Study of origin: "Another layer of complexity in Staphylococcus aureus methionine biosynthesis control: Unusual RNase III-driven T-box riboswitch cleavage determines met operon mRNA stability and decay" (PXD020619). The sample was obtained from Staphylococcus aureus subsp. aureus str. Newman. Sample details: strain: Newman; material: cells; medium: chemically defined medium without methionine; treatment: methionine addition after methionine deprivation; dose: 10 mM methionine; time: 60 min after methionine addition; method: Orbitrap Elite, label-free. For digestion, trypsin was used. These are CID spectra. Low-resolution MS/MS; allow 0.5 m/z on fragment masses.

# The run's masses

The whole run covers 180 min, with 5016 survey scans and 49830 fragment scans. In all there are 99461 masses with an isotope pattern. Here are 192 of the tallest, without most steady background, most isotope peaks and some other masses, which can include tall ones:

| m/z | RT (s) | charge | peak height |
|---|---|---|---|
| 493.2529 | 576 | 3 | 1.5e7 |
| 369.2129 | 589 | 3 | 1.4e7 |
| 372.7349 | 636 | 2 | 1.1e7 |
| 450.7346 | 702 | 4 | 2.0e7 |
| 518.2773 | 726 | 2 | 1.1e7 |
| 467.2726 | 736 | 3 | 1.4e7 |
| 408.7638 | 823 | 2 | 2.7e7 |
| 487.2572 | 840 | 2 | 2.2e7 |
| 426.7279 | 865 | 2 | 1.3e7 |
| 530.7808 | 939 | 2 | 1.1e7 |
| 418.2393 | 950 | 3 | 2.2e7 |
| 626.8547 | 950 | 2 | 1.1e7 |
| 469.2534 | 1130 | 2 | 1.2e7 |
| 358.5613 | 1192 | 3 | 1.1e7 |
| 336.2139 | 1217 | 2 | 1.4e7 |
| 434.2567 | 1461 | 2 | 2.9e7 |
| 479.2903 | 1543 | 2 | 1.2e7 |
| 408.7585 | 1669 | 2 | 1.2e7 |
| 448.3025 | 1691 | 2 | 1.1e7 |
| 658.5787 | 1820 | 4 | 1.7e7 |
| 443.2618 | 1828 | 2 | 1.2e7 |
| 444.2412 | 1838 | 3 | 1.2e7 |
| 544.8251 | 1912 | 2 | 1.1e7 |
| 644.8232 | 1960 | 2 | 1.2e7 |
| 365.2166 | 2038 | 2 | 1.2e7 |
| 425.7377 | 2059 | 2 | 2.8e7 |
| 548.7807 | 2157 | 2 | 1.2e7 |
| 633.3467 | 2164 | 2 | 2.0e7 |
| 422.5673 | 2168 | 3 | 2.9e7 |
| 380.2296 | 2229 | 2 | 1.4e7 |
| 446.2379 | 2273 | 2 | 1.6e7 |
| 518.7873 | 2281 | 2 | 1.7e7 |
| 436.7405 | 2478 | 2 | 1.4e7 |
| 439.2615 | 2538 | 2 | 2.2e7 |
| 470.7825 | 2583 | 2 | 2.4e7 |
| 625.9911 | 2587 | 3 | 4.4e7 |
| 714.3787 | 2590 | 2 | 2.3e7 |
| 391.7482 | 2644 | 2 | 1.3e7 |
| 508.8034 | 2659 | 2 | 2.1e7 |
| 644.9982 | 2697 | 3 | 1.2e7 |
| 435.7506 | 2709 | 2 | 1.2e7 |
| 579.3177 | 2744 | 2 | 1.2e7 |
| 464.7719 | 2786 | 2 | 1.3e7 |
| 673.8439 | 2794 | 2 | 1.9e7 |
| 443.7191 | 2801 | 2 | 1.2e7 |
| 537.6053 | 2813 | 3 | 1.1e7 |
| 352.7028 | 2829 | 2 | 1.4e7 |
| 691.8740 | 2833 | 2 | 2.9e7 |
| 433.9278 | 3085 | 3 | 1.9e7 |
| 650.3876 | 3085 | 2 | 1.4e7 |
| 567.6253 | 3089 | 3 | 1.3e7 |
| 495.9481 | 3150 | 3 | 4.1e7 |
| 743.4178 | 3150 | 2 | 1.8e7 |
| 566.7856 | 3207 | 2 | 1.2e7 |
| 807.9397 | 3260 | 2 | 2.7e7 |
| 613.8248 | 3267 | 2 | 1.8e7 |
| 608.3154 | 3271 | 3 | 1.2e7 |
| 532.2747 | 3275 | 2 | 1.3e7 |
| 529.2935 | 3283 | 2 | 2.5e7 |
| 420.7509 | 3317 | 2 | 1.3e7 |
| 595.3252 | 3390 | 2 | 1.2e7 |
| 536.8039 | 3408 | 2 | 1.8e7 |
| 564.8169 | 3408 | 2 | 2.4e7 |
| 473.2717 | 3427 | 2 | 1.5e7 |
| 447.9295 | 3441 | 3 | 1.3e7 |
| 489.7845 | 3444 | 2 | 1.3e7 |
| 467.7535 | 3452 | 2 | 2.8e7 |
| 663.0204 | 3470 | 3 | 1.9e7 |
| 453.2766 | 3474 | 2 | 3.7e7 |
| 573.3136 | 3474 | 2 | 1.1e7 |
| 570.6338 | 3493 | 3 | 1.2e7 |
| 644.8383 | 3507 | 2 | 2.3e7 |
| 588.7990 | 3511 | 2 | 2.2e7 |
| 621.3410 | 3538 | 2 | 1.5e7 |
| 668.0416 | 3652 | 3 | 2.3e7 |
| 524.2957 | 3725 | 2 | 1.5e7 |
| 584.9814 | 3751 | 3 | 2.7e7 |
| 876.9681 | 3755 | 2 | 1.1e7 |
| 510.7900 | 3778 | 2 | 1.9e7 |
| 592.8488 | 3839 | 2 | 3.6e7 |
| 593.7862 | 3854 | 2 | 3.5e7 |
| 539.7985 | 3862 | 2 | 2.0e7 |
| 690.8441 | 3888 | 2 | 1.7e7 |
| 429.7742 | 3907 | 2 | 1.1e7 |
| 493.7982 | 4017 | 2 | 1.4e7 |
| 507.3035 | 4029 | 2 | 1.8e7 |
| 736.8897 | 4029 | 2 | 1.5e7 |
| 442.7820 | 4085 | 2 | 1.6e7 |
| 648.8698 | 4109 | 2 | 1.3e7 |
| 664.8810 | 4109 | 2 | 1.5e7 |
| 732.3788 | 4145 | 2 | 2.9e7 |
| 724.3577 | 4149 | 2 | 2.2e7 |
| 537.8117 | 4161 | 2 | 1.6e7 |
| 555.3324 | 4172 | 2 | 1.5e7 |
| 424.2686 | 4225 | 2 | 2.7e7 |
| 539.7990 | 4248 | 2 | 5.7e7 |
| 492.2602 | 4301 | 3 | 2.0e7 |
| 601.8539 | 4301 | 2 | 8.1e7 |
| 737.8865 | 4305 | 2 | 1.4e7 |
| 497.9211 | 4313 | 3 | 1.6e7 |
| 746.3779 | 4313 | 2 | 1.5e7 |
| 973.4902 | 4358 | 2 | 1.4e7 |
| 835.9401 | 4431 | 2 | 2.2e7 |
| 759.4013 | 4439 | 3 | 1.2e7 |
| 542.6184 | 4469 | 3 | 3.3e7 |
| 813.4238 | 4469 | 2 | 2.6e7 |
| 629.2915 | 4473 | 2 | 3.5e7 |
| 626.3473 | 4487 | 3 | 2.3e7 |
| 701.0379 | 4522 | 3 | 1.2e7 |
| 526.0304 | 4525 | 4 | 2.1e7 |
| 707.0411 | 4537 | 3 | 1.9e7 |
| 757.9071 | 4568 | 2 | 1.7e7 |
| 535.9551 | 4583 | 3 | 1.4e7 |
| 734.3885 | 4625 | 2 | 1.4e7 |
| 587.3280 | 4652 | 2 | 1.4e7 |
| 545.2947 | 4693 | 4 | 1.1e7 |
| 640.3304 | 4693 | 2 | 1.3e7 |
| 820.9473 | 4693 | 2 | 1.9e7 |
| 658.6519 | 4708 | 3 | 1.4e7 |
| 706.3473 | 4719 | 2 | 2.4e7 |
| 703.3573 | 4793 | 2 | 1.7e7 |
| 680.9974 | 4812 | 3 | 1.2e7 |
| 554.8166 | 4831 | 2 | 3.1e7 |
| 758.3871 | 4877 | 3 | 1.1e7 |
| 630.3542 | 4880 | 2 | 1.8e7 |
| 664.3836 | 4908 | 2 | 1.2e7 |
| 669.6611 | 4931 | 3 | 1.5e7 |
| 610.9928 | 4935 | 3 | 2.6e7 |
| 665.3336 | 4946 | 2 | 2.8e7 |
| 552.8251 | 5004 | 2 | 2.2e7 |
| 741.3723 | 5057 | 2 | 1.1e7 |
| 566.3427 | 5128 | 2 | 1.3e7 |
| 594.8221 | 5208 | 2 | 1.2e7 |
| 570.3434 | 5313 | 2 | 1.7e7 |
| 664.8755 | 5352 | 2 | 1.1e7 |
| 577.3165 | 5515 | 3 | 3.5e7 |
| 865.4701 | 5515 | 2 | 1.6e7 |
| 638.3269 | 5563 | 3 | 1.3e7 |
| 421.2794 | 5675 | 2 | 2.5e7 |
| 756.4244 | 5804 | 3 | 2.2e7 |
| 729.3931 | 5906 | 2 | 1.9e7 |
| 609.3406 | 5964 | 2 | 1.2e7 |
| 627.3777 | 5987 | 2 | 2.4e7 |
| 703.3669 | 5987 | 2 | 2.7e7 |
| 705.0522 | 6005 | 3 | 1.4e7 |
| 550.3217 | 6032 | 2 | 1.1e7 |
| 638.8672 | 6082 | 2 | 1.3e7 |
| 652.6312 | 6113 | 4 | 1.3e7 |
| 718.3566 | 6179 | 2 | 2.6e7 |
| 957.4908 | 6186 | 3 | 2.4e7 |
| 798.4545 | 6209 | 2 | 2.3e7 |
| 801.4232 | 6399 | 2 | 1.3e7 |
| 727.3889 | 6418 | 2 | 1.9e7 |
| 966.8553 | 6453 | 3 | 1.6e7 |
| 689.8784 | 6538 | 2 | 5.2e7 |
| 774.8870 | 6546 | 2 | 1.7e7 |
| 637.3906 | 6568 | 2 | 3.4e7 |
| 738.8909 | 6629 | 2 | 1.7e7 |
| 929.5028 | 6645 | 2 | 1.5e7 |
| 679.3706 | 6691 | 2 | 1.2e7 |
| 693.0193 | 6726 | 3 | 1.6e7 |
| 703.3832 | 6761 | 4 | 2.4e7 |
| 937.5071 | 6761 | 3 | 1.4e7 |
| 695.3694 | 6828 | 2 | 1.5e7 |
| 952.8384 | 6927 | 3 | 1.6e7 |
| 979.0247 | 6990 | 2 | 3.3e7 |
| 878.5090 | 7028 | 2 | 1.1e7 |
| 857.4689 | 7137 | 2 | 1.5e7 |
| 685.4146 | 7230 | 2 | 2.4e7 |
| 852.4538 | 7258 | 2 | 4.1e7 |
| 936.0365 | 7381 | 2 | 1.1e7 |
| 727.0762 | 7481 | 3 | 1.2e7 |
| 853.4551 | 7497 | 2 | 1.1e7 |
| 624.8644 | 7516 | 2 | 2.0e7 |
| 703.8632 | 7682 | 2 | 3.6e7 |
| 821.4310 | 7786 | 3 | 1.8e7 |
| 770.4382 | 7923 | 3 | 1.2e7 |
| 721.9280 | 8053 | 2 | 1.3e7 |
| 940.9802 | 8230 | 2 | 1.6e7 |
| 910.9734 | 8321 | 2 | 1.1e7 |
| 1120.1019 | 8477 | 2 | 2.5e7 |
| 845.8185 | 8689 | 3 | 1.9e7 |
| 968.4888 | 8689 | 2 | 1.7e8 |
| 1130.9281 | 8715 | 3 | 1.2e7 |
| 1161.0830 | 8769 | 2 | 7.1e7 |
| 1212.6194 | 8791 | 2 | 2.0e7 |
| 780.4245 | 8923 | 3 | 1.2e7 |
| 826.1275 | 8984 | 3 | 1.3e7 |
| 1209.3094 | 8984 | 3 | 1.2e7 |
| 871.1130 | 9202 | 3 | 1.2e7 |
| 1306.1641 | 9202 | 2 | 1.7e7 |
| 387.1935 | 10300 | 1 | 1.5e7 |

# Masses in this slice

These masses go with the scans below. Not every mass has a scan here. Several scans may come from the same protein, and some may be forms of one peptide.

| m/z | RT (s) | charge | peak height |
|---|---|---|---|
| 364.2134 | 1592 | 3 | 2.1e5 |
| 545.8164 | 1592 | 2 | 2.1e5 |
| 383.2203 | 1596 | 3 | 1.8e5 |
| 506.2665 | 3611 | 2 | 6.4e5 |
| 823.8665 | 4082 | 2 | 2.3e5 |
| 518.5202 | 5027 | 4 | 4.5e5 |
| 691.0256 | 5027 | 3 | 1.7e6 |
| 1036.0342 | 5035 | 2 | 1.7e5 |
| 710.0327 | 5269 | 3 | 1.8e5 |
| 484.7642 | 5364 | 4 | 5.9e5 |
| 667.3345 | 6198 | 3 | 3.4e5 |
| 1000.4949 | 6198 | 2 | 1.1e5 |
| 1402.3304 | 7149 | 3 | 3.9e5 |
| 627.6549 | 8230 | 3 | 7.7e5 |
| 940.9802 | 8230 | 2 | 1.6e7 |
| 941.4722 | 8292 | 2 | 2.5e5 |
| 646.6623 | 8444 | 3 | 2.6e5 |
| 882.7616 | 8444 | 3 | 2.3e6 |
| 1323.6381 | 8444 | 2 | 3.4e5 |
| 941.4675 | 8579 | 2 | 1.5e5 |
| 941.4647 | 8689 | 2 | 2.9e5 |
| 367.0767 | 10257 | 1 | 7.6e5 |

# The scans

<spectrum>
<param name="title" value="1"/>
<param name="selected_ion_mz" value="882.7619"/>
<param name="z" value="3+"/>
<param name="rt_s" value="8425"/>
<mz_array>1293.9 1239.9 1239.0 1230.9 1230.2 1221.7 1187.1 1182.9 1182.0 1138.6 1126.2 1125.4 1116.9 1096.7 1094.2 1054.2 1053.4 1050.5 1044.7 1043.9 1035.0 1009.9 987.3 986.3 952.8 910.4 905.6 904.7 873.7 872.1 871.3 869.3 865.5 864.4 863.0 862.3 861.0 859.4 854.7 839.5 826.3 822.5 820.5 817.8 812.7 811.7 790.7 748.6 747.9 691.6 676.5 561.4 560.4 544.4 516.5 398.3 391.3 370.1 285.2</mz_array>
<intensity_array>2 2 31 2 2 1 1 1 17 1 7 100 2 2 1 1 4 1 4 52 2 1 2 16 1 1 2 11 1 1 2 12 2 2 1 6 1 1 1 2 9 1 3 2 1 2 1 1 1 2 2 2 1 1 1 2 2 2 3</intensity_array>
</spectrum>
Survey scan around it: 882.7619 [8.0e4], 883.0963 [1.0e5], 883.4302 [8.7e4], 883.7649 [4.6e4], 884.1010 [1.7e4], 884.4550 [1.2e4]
Candidate: AVNLYDYANQLEQALRESEEYK (99%)
Protein: UPF0342 protein NWMN_1737 (NWMN_1737, A6QI27)
Peak identities: 285.2 (b3), 398.3 (b4), 676.5 (b6), 826.3 (y20³⁺), 869.3 (y14²⁺), 904.7 (y15²⁺), 986.3 (y16²⁺), 1043.9 (y17²⁺), 1053.4 (y8), 1054.2 (y8+i), 1125.4 (y18²⁺), 1182.0 (y19²⁺), 1239.0 (y20²⁺)

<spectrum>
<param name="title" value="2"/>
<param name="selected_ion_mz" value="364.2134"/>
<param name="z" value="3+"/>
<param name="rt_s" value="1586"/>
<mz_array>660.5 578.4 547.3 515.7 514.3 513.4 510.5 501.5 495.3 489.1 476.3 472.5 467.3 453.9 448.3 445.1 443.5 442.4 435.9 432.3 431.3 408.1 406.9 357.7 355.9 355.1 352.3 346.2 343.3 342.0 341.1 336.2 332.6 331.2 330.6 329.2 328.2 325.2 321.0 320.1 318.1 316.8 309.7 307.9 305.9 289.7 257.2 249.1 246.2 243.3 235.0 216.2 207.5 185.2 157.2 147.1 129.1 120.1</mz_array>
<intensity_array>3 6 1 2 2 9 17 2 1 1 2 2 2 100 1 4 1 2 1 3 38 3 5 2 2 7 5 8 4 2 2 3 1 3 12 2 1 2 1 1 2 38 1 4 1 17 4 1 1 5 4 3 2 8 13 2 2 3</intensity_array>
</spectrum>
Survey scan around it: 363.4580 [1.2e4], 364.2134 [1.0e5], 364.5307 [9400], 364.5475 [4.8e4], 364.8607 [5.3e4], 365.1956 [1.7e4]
Candidate: AIKEAFANVK (99%)
Protein: UPF0342 protein NWMN_1737 (NWMN_1737, A6QI27)
Peak identities: 120.1 (Imm-F), 129.1 (y1-H2O), 157.2 (a2 or b3²⁺), 185.2 (b2), 257.2 (b5²⁺), 289.7 (y5²⁺), 330.6 (b6²⁺), 343.3 (y3-NH3), 431.3 (y4), 432.3 (y4+i), 442.4 (b4), 453.9 (y8²⁺), 510.5 (y9²⁺), 513.4 (b5), 514.3 (b5+i), 578.4 (y5), 660.5 (b6)

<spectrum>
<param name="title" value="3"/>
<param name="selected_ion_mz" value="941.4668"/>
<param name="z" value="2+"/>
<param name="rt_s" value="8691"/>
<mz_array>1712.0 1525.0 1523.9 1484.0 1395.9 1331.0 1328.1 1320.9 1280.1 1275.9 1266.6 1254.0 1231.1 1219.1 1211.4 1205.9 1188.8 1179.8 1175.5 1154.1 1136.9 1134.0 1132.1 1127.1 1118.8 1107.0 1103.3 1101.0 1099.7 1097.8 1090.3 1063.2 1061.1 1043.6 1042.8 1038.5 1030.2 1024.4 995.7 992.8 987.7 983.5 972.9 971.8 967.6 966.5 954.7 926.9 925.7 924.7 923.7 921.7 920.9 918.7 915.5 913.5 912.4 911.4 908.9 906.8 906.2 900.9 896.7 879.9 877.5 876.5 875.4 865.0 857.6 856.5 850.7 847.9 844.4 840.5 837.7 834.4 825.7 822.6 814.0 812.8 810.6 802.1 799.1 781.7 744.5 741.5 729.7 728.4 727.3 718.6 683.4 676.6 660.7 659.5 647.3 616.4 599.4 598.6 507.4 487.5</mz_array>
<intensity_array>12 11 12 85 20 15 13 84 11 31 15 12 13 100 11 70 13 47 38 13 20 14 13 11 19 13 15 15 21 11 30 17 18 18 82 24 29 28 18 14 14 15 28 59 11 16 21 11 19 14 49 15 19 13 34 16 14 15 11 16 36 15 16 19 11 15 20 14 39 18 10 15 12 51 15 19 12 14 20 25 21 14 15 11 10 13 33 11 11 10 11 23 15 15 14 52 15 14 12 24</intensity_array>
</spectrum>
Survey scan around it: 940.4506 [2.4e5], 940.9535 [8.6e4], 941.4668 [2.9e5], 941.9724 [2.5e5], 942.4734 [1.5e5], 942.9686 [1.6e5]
Candidate: AVN(+0.98)LYDYANQLEQALR (95%)
Protein: UPF0342 protein NWMN_1737 (NWMN_1737, A6QI27)
Peak identities: 487.5 (y4), 616.4 (y5), 659.5 (b6-H2O), 729.7 (y6), 799.1 (y13²⁺), 822.6 (b7-H2O), 840.5 (b7), 857.6 (y7), 906.2 (y15²⁺), 954.7 (y8-NH3), 971.8 (y8), 972.9 (y8+i), 1042.8 (y9), 1043.6 (y9+i), 1205.9 (y10), 1320.9 (y11), 1395.9 (b12), 1484.0 (y12), 1523.9 (b13), 1525.0 (b13+i), 1712.0 (y14)

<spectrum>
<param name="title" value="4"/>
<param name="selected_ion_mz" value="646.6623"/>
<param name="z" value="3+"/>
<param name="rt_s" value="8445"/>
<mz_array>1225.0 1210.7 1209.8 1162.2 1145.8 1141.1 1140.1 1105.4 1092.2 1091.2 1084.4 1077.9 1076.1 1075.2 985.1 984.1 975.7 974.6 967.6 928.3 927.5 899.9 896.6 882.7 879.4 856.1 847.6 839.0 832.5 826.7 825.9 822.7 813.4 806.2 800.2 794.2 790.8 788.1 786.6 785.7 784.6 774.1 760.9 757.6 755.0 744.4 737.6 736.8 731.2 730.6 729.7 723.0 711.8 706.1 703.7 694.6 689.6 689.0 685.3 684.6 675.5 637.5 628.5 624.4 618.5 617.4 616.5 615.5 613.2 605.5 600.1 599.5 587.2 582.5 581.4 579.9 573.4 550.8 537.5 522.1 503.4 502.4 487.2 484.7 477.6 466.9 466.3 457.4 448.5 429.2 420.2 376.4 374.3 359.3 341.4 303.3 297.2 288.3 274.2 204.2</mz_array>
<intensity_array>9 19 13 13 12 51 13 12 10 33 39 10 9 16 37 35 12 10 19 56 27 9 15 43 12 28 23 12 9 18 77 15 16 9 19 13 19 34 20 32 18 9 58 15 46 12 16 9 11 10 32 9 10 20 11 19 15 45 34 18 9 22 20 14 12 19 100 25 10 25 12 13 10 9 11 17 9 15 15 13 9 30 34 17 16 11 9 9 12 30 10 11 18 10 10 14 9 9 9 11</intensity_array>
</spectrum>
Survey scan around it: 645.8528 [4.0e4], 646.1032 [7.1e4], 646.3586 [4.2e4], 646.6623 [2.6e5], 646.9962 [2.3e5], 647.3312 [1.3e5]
Against scan 3, this peptide measures about 56.05 Da heavier. Recurring here: that scan's y5 and y6. Moved by the same mass: that scan's b7 to 896.6.
Candidate: (+57.02)-AVNLYDYANQLEQALR (70%)
Protein: UPF0342 protein NWMN_1737 (NWMN_1737, A6QI27), if the peptide is right
Peak identities: 288.3 (y2), 359.3 (y3), 484.7 (b8²⁺), 522.1 (y9²⁺), 605.5 (b10²⁺), 616.5 (y5), 617.4 (y5+i), 729.7 (y6), 730.6 (y6+i), 825.9 (b14²⁺), 856.1 (y14²⁺), 882.7 (b15²⁺), 896.6 (b7), 967.6 (b8), 1209.8 (b10)

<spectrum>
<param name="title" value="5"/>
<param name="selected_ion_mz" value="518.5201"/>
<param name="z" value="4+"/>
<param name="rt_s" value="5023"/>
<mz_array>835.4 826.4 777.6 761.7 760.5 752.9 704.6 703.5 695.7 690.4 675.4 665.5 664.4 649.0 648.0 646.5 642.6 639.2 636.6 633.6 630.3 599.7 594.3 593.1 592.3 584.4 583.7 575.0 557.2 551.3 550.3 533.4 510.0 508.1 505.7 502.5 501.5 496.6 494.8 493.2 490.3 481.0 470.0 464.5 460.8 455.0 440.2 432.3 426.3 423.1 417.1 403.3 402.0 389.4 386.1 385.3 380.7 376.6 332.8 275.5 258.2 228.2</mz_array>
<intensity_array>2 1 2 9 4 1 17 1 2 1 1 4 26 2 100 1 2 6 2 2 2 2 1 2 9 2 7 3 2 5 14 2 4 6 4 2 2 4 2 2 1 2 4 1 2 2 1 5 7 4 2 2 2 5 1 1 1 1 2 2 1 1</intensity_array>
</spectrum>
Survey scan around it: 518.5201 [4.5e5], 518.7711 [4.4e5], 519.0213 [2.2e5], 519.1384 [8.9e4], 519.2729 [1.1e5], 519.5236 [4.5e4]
Candidate: KLFDEFRETQINFQQK (99%)
Protein: UPF0342 protein NWMN_1737 (NWMN_1737, A6QI27)
Peak identities: 332.8 (y5²⁺), 389.4 (b3), 403.3 (y3), 550.3 (y4), 551.3 (y4+i), 648.0 (b10²⁺), 664.4 (y5), 665.5 (y5+i), 704.6 (b11²⁺), 760.5 (y6-NH3), 761.7 (b12²⁺)

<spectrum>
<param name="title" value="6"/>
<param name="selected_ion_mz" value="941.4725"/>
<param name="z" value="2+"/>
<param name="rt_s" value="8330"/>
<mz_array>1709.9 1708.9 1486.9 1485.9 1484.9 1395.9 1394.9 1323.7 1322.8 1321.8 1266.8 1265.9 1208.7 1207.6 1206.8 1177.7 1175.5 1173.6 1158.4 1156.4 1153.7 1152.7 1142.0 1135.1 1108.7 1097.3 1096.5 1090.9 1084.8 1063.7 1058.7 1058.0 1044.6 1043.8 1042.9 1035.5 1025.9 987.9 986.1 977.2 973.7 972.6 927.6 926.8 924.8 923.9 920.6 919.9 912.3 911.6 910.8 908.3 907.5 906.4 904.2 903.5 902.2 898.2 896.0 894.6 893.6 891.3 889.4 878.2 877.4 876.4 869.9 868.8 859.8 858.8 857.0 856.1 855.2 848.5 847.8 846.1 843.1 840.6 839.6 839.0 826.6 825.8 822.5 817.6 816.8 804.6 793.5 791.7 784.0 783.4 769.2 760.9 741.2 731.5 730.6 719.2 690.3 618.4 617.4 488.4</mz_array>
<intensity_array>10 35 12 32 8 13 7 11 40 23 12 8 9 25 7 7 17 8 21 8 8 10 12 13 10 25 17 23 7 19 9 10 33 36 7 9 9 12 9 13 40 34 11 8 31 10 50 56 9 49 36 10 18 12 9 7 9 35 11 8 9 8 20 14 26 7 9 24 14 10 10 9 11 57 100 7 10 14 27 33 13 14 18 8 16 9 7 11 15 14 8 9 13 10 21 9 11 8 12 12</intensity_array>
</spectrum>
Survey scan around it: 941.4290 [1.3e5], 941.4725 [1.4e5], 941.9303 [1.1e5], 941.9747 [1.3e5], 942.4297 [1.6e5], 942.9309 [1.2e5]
Candidate: AVNLYDYANQLEQ(+0.98)ALR (95%)
Protein: UPF0342 protein NWMN_1737 (NWMN_1737, A6QI27)
Peak identities: 488.4 (y4), 617.4 (y5), 730.6 (y6), 731.5 (y6+i), 822.5 (b7-NH3), 839.6 (b7), 840.6 (b7+i), 858.8 (y7), 893.6 (b8-NH3), 906.4 (y15²⁺), 910.8 (b8), 972.6 (y8), 1043.8 (y9), 1152.7 (b10), 1153.7 (b10+i), 1206.8 (y10), 1265.9 (b11), 1321.8 (y11), 1394.9 (b12), 1484.9 (y12)

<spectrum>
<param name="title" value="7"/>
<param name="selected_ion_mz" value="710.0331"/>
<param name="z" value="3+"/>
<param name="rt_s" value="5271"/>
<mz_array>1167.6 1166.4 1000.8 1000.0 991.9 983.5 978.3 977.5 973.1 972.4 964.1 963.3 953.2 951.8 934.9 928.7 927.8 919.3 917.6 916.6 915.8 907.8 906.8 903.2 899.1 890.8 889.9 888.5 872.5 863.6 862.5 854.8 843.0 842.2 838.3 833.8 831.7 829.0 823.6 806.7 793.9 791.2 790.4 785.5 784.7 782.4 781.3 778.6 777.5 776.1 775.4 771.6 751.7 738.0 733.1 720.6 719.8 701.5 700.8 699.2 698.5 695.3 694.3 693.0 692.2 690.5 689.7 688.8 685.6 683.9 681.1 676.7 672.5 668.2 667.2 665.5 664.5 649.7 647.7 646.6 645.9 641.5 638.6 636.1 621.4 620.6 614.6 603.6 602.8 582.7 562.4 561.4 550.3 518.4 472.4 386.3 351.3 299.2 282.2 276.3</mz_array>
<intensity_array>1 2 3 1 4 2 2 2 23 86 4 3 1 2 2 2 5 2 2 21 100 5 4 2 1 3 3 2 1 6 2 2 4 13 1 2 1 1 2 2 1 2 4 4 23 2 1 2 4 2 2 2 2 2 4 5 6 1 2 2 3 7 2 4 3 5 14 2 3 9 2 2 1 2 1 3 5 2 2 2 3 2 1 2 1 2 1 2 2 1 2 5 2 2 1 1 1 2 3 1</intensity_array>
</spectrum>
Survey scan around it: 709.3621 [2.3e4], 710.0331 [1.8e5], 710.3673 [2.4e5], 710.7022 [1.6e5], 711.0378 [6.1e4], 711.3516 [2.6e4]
Candidate: (+57.02)-KLFDEFRETQINFQQK (45%); alternatively K(+57.02)LFDEFRETQINFQQK (30%)
The site of the modification is ambiguous.
Protein: UPF0342 protein NWMN_1737 (NWMN_1737, A6QI27), if the peptide is right
Peak identities (first sequence): 299.2 (b2), 550.3 (y4), 561.4 (b4), 562.4 (b4+i), 664.5 (y5), 733.1 (b11²⁺), 777.5 (y6), 778.6 (y6+i), 784.7 (y12²⁺), 842.2 (y13²⁺), 863.6 (b13²⁺), 915.8 (y14²⁺), 927.8 (b14²⁺), 972.4 (y15²⁺)

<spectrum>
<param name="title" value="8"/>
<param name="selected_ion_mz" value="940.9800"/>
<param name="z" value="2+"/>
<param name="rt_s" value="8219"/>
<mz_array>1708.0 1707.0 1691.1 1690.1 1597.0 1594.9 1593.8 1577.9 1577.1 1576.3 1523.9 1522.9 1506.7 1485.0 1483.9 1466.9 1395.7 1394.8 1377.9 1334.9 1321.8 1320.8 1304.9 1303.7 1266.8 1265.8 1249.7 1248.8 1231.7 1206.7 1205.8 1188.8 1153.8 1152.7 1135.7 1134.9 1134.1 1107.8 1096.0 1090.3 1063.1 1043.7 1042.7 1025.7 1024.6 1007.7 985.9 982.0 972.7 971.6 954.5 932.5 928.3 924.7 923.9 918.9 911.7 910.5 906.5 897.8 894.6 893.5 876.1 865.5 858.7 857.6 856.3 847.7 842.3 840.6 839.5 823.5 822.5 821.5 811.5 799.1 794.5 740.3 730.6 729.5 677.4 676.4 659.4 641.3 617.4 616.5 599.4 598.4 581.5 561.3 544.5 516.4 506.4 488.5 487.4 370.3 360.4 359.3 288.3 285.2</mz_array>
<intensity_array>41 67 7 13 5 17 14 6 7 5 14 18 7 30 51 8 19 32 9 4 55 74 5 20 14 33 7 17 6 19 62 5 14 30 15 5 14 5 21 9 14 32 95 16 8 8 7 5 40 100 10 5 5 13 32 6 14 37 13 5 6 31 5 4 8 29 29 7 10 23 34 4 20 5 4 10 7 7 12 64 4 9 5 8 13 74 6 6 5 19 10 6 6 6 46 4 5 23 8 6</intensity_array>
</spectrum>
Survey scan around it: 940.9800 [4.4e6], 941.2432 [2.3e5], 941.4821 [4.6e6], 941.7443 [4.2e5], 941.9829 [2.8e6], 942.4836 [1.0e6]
Compared with scan 3, this peptide measures about 0.97 Da lighter. Shared peaks include that scan's y6, y7, y8, y9, y10, y11, y12 and y13²⁺.
Candidate: AVNLYDYANQLEQALR (99%)
Protein: UPF0342 protein NWMN_1737 (NWMN_1737, A6QI27)
Peak identities: 285.2 (b3), 288.3 (y2), 359.3 (y3), 360.4 (y3+i), 370.3 (a4), 487.4 (y4), 488.5 (y4+i), 544.5 (b5-NH3), 561.3 (b5), 598.4 (y5-H2O), 616.5 (y5), 617.4 (y5+i), 659.4 (b6-NH3), 676.4 (b6), 677.4 (b6+i), 729.5 (y6), 730.6 (y6+i), 799.1 (y13²⁺), 811.5 (a7), 821.5 (b7-H2O), 822.5 (b7-NH3), 823.5 (b7-NH3+i), 839.5 (b7), 856.3 (y14²⁺), 857.6 (y7), 858.7 (y7+i), 893.5 (b8-NH3), 894.6 (b8-NH3+i), 910.5 (b8), 911.7 (b8+i), 954.5 (y8-NH3), 971.6 (y8), 972.7 (y8+i), 1007.7 (b9-NH3), 1024.6 (b9), 1025.7 (y9-NH3), 1042.7 (y9), 1043.7 (y9+i), 1135.7 (b10-NH3), 1152.7 (b10), 1153.8 (b10+i), 1205.8 (y10), 1206.7 (y10+i), 1248.8 (b11-NH3), 1249.7 (b11-NH3+i), 1265.8 (b11), 1266.8 (b11+i), 1303.7 (y11-NH3), 1304.9 (y11-NH3+i), 1320.8 (y11), 1321.8 (y11+i), 1394.8 (b12), 1395.7 (b12+i), 1466.9 (y12-NH3), 1483.9 (y12), 1485.0 (y12+i), 1522.9 (b13), 1523.9 (b13+i), 1593.8 (b14), 1597.0 (y13), 1707.0 (b15), 1708.0 (b15+i)

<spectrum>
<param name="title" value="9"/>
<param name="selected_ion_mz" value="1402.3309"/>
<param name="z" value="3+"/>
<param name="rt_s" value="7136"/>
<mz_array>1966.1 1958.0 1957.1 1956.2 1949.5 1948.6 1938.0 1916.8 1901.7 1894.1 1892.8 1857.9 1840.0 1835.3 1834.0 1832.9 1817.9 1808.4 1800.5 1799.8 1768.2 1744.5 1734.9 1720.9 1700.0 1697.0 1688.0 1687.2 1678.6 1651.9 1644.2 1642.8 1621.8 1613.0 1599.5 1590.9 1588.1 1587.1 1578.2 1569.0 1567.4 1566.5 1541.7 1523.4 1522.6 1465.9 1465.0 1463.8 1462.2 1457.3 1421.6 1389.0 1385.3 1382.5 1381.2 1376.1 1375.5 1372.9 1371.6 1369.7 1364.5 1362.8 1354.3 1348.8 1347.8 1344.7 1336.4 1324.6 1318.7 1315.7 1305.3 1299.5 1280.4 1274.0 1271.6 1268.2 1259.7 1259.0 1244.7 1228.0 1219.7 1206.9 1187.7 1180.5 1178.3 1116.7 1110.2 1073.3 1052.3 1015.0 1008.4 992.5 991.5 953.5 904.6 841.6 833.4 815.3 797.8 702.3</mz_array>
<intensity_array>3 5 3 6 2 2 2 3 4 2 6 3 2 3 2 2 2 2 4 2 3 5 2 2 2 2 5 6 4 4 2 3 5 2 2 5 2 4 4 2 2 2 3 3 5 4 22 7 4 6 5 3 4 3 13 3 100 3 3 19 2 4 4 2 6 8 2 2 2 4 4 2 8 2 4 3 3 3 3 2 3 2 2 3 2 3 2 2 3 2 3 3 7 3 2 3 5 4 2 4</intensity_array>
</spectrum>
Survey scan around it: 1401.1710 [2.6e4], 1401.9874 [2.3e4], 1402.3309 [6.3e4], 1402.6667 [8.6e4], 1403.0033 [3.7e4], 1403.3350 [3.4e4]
Candidate: QM(+15.99)QGEEIAEEDLQKAQEQAQAIEKDEN(+0.98)ISALMNAEQK (35%); alternatively QM(+15.99)QGEEIAEEDLQKAQEQAQAIEKDENISALMN(+0.98)AEQK (25%); alternatively QM(+15.99)QGEEIAEEDLQKAQEQAQAIEKDENISALMNAEQ(+0.98)K (10%)
The site of the modification is ambiguous.
Protein: UPF0342 protein NWMN_1737 (NWMN_1737, A6QI27), if the peptide is right
Peak identities (first sequence): 833.4 (y7), 991.5 (y9), 992.5 (y9+i), 1116.7 (y20²⁺), 1219.7 (y11), 1280.4 (y23²⁺), 1344.7 (y24²⁺), 1463.8 (y13), 1465.0 (y26²⁺), 1808.4 (y32²⁺)

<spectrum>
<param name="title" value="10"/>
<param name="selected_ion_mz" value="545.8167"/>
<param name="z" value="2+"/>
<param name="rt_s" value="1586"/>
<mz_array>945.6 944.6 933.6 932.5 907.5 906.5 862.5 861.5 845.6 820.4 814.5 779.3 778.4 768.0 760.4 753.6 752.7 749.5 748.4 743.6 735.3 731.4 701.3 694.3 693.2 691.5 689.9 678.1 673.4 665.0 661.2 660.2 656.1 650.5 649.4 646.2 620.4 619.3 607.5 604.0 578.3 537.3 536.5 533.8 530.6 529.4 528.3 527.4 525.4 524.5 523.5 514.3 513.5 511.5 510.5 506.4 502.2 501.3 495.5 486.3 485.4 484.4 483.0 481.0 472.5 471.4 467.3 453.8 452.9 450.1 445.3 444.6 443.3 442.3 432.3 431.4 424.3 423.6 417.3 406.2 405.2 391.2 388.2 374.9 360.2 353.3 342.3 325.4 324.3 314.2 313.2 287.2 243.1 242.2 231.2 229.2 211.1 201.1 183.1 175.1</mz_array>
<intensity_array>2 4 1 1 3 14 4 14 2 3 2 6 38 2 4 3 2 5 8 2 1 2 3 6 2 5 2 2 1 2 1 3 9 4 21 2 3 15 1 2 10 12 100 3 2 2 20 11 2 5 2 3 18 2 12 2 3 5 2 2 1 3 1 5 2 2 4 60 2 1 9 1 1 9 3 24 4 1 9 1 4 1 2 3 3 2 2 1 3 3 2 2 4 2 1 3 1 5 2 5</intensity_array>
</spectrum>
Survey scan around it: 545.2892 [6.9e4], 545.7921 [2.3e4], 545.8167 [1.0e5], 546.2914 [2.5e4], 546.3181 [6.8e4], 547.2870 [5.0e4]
The same neutral mass as scan 2, at another charge and at about the same time. Recurring here: that scan's b4, b5, y4, y5, y8²⁺ and y9²⁺.
Candidate: AIKEAFANVK (99%)
Protein: UPF0342 protein NWMN_1737 (NWMN_1737, A6QI27)
Peak identities: 229.2 (y2-NH3), 360.2 (y3), 424.3 (b4-H2O), 431.4 (y4), 432.3 (y4+i), 442.3 (b4), 443.3 (b4+i), 453.8 (y8²⁺), 510.5 (y9²⁺), 513.5 (b5), 514.3 (b5+i), 536.5 (precursor-H2O²⁺), 578.3 (y5), 649.4 (y6), 650.5 (y6+i), 760.4 (y7-H2O), 778.4 (y7), 779.3 (y7+i), 845.6 (b8), 906.5 (y8), 907.5 (y8+i), 944.6 (b9), 945.6 (b9+i)

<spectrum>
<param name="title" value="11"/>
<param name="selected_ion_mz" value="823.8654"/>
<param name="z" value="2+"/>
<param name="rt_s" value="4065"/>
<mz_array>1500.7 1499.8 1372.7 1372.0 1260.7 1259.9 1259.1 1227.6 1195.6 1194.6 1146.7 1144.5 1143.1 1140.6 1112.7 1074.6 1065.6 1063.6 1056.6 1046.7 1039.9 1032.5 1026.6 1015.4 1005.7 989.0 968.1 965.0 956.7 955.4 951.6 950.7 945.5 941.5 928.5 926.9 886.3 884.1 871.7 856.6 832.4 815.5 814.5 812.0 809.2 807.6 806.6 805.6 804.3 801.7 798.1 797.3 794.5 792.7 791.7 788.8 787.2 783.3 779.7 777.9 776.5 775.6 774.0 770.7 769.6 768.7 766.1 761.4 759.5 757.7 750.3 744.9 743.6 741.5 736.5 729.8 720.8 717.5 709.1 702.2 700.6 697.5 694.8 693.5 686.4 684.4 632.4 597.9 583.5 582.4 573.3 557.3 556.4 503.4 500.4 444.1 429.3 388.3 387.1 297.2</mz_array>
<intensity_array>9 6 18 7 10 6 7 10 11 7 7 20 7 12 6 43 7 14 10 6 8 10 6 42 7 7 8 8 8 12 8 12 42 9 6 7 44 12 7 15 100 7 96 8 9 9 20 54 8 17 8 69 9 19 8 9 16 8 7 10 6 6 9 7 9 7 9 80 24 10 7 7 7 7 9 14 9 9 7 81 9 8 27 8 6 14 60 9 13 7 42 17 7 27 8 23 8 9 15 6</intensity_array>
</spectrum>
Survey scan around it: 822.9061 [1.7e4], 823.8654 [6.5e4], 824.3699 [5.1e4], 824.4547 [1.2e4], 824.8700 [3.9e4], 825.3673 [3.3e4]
Candidate: (-17.03)-QM(+15.99)QGEEIAEEDLQK (99%)
Protein: UPF0342 protein NWMN_1737 (NWMN_1737, A6QI27)
Peak identities: 387.1 (b3), 388.3 (y3), 444.1 (b4), 503.4 (y4), 573.3 (b5), 632.4 (y5), 694.8 (y12²⁺), 702.2 (b6), 761.4 (y6), 797.3 (b7-H2O), 832.4 (y7), 886.3 (b8), 928.5 (y8-NH3), 945.5 (y8), 1015.4 (b9), 1056.6 (y9-H2O), 1074.6 (y9), 1144.5 (b10), 1260.7 (y11), 1372.7 (b12), 1500.7 (b13)

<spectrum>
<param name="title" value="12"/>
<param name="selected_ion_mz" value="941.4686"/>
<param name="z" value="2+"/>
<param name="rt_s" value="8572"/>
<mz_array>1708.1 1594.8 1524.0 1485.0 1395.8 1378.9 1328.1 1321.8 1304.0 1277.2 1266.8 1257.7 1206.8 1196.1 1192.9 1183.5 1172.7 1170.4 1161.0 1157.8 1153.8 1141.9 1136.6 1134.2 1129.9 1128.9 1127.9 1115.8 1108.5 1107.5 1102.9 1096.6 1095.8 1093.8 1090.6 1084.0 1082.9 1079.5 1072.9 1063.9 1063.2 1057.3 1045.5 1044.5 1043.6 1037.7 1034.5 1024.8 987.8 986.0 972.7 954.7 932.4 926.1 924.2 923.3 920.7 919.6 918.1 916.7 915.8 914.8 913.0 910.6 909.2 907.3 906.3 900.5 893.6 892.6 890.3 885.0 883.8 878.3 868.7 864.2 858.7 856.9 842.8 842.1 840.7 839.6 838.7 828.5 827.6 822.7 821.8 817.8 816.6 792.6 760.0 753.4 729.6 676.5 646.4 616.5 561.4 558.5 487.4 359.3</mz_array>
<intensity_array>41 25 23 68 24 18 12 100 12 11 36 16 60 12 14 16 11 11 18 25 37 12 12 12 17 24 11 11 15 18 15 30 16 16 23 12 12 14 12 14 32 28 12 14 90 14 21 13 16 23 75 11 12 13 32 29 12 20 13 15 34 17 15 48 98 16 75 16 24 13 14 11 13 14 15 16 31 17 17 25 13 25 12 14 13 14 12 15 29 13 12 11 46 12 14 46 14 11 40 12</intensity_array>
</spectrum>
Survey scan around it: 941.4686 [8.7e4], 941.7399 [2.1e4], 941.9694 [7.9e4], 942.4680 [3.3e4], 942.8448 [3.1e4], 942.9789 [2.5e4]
The same precursor as scan 3, but 2 min earlier. A modification may sit on another residue here, which would move the fragments between the two sites. The peaks in common include that scan's b12, b13, y4, y5, y6 and y15²⁺.
Candidate: AVNLYDYANQ(+0.98)LEQALR (95%); alternatively AVNLYDYAN(+0.98)QLEQALR (5%)
The site of the modification is ambiguous.
Protein: UPF0342 protein NWMN_1737 (NWMN_1737, A6QI27)
Peak identities (first sequence): 359.3 (y3), 487.4 (y4), 561.4 (b5), 616.5 (y5), 676.5 (b6), 729.6 (y6), 839.6 (b7), 858.7 (y7), 892.6 (b8-H2O), 893.6 (b8-NH3), 906.3 (y15²⁺), 910.6 (b8), 972.7 (y8), 1024.8 (b9), 1043.6 (y9), 1044.5 (y9+i), 1153.8 (b10), 1206.8 (y10), 1266.8 (b11), 1321.8 (y11), 1378.9 (b12-NH3), 1395.8 (b12), 1485.0 (y12), 1524.0 (b13), 1594.8 (b14), 1708.1 (b15)

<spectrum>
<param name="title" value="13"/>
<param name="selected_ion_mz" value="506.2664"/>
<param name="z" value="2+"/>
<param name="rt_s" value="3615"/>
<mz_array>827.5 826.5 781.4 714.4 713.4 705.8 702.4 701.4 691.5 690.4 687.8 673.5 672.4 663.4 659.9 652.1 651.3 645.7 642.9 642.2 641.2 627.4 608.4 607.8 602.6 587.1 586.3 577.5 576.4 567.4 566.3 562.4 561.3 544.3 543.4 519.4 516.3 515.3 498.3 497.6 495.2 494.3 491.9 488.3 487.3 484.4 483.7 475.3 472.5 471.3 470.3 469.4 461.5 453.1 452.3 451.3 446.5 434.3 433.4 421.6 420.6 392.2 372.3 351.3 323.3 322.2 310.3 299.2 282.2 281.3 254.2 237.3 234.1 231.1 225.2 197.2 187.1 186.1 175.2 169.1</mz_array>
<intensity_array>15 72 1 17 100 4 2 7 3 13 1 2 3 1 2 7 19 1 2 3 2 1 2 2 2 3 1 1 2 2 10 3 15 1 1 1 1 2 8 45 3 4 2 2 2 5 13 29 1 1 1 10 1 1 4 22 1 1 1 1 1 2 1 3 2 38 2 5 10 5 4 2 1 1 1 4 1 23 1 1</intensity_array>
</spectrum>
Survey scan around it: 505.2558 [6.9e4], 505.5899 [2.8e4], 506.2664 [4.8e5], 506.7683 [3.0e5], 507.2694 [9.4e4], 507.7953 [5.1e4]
Candidate: (+57.02)-KLFDEFR (50%); alternatively K(+57.02)LFDEFR (40%)
The site of the modification is ambiguous.
Protein: UPF0342 protein NWMN_1737 (NWMN_1737, A6QI27)
Peak identities (first sequence): 186.1 (b1), 281.3 (b2-H2O), 282.2 (b2-NH3), 299.2 (b2), 322.2 (y2), 451.3 (y3), 452.3 (y3+i), 497.6 (precursor-H2O²⁺), 561.3 (b4), 562.4 (b4+i), 566.3 (y4), 567.4 (y4+i), 672.4 (b5-H2O), 690.4 (b5), 691.5 (b5+i), 713.4 (y5), 714.4 (y5+i), 826.5 (y6), 827.5 (y6+i)

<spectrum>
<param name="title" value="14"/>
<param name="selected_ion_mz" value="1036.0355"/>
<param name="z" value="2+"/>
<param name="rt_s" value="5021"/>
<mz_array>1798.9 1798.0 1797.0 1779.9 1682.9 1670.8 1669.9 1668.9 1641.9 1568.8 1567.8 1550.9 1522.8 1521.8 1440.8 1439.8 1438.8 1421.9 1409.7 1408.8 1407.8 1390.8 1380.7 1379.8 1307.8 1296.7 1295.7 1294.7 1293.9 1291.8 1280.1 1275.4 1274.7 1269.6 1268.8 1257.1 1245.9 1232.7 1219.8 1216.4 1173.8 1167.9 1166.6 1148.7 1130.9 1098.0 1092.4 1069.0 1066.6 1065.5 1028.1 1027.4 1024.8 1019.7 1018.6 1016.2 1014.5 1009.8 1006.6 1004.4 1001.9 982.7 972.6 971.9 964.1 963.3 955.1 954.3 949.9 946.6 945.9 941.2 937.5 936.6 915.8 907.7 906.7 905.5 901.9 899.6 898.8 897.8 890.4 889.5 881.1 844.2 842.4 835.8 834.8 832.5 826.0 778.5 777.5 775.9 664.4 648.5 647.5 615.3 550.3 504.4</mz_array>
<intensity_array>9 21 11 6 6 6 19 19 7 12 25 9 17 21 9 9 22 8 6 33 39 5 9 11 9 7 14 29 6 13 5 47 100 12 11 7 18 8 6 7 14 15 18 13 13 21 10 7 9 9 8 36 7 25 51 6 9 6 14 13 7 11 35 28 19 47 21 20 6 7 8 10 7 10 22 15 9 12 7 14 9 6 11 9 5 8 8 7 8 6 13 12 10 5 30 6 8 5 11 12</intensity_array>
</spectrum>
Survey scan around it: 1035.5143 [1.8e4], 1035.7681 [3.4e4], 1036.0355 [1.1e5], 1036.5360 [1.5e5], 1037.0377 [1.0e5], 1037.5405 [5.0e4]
Candidate: KLFDEFRETQINFQQK (99%)
Protein: UPF0342 protein NWMN_1737 (NWMN_1737, A6QI27)
Peak identities: 504.4 (b4), 550.3 (y4), 615.3 (b5-H2O), 664.4 (y5), 777.5 (y6), 905.5 (y7), 906.7 (y7+i), 915.8 (y14²⁺), 936.6 (b7), 937.5 (b7+i), 963.3 (b15²⁺ or y15-H2O²⁺), 1006.6 (y8), 1027.4 (precursor-H2O²⁺), 1065.5 (b8), 1166.6 (b9), 1274.7 (y10-NH3), 1291.8 (y10), 1294.7 (b10), 1295.7 (b10+i), 1379.8 (a11), 1390.8 (b11-NH3), 1407.8 (b11), 1408.8 (b11+i), 1421.9 (y11-NH3), 1438.8 (y11), 1439.8 (y11+i), 1521.8 (b12), 1522.8 (b12+i), 1567.8 (y12), 1568.8 (y12+i), 1668.9 (b13), 1669.9 (b13+i), 1682.9 (y13), 1779.9 (b14-NH3), 1797.0 (b14)

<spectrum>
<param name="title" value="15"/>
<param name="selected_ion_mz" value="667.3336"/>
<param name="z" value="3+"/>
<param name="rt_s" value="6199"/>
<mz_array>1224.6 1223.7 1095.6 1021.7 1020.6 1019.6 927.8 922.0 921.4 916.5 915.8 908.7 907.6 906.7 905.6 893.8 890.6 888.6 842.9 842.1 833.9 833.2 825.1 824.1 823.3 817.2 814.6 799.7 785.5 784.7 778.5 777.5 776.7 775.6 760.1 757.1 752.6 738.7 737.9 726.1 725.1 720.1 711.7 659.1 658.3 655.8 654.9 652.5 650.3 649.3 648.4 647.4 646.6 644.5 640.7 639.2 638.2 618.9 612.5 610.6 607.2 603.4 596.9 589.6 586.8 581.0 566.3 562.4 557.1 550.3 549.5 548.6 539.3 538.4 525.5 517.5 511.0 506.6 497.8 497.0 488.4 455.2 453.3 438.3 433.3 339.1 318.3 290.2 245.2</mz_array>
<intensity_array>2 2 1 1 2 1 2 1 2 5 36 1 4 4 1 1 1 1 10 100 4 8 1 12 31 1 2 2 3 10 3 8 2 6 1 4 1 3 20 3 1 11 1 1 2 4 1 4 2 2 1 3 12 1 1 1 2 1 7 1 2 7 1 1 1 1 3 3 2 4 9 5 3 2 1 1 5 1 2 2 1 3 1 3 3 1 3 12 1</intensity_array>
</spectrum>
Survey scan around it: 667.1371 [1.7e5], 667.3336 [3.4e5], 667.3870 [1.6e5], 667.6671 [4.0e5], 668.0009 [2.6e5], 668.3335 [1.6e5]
Compared with scan 5, this peptide measures about 71.07 Da lighter. Shifted by that mass, divided by the ion's charge: that scan's b3 to 318.3 (b2 here), b10²⁺ to 612.5 (b9²⁺ here), b12²⁺ to 726.1 (b11²⁺ here).
Candidate: (+57.02)-LFDEFRETQINFQQK (85%)
Protein: UPF0342 protein NWMN_1737 (NWMN_1737, A6QI27)
Peak identities: 290.2 (a2), 318.3 (b2), 562.4 (b4), 612.5 (b9²⁺), 646.6 (y10²⁺), 720.1 (y11²⁺), 726.1 (b11²⁺), 777.5 (y6), 778.5 (y6+i), 784.7 (y12²⁺), 799.7 (b12²⁺), 842.1 (y13²⁺), 915.8 (y14²⁺)

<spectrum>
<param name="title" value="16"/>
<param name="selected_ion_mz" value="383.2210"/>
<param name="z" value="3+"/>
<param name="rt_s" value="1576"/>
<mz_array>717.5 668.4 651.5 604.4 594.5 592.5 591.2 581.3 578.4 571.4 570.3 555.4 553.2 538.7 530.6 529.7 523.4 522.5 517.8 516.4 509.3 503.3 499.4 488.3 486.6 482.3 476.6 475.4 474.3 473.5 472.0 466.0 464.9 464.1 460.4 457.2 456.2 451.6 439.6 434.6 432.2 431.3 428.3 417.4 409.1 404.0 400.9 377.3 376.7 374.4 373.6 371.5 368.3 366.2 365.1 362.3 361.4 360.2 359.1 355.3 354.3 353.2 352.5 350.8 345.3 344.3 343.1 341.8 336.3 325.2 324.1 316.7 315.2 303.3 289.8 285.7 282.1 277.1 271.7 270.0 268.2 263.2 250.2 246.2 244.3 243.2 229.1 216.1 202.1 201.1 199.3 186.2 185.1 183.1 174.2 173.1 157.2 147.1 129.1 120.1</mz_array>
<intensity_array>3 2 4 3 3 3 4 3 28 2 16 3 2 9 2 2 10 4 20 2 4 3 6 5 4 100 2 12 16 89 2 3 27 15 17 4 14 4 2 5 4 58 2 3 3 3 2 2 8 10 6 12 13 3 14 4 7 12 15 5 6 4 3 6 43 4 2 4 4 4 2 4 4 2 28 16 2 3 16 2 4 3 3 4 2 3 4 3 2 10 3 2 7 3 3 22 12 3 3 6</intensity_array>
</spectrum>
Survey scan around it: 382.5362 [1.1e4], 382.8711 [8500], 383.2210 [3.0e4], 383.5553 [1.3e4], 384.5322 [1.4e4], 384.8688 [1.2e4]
Compared with scan 10, the neutral mass is about 57.02 Da heavier. Recurring here: that scan's y4 and y5. Shifted by that mass, divided by the ion's charge: scan 10's b4 to 499.4, b5 to 570.3, y8²⁺ to 482.3, y9²⁺ to 538.7.
Candidate: AIK(+57.02)EAFANVK (60%); alternatively AIKE(+57.02)AFANVK (15%)
The site of the modification is ambiguous.
Protein: UPF0342 protein NWMN_1737 (NWMN_1737, A6QI27), if the peptide is right
Peak identities (first sequence): 120.1 (Imm-F), 147.1 (y1), 157.2 (a2), 185.1 (b2), 246.2 (y2), 285.7 (b5²⁺), 289.8 (y5²⁺), 359.1 (b6²⁺), 431.3 (y4), 432.2 (y4+i), 473.5 (y8-H2O²⁺), 482.3 (y8²⁺), 499.4 (b4), 538.7 (y9²⁺), 570.3 (b5), 571.4 (b5+i), 578.4 (y5)

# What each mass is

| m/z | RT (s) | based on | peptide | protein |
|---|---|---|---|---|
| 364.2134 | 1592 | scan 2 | AIKEAFANVK | NWMN_1737 |
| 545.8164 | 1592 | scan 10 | AIKEAFANVK | NWMN_1737 |
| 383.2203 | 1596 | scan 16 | AIK(+57.02)EAFANVK (uncertain) | NWMN_1737, if the peptide is right |
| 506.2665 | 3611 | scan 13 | (+57.02)-KLFDEFR (site uncertain) | NWMN_1737 |
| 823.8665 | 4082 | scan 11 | (-17.03)-QM(+15.99)QGEEIAEEDLQK | NWMN_1737 |
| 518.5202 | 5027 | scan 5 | KLFDEFRETQINFQQK | NWMN_1737 |
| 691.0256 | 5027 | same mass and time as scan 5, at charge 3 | KLFDEFRETQINFQQK | NWMN_1737 |
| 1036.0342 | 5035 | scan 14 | KLFDEFRETQINFQQK | NWMN_1737 |
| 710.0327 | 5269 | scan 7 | (+57.02)-KLFDEFRETQINFQQK (only a guess) | NWMN_1737, if the peptide is right |
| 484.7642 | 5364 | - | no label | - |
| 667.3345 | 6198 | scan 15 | (+57.02)-LFDEFRETQINFQQK | NWMN_1737 |
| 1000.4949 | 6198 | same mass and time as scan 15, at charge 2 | (+57.02)-LFDEFRETQINFQQK | NWMN_1737 |
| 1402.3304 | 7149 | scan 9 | QM(+15.99)QGEEIAEEDLQKAQEQAQAIEKDEN(+0.98)ISALMNAEQK (only a guess) | NWMN_1737, if the peptide is right |
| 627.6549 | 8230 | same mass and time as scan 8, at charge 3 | AVNLYDYANQLEQALR | NWMN_1737 |
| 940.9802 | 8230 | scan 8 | AVNLYDYANQLEQALR | NWMN_1737 |
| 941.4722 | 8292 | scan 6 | AVNLYDYANQLEQ(+0.98)ALR | NWMN_1737 |
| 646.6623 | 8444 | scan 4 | (+57.02)-AVNLYDYANQLEQALR (uncertain) | NWMN_1737, if the peptide is right |
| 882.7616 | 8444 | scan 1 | AVNLYDYANQLEQALRESEEYK | NWMN_1737 |
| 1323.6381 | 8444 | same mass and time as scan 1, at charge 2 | AVNLYDYANQLEQALRESEEYK | NWMN_1737 |
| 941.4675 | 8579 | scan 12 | AVNLYDYANQ(+0.98)LEQALR (site uncertain) | NWMN_1737 |
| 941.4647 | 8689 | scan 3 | AVN(+0.98)LYDYANQLEQALR | NWMN_1737 |
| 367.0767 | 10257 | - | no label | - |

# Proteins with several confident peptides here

- Scans 1, 2, 3, 5, 6, 8, 10, 11, 12, 13, 14 and 15: 7 peptides of UPF0342 protein NWMN_1737 (NWMN_1737, A6QI27). These scans cover residues 2-33 and 40-69 of its 114 residues. Scans 4, 7, 9 and 16 may belong here too.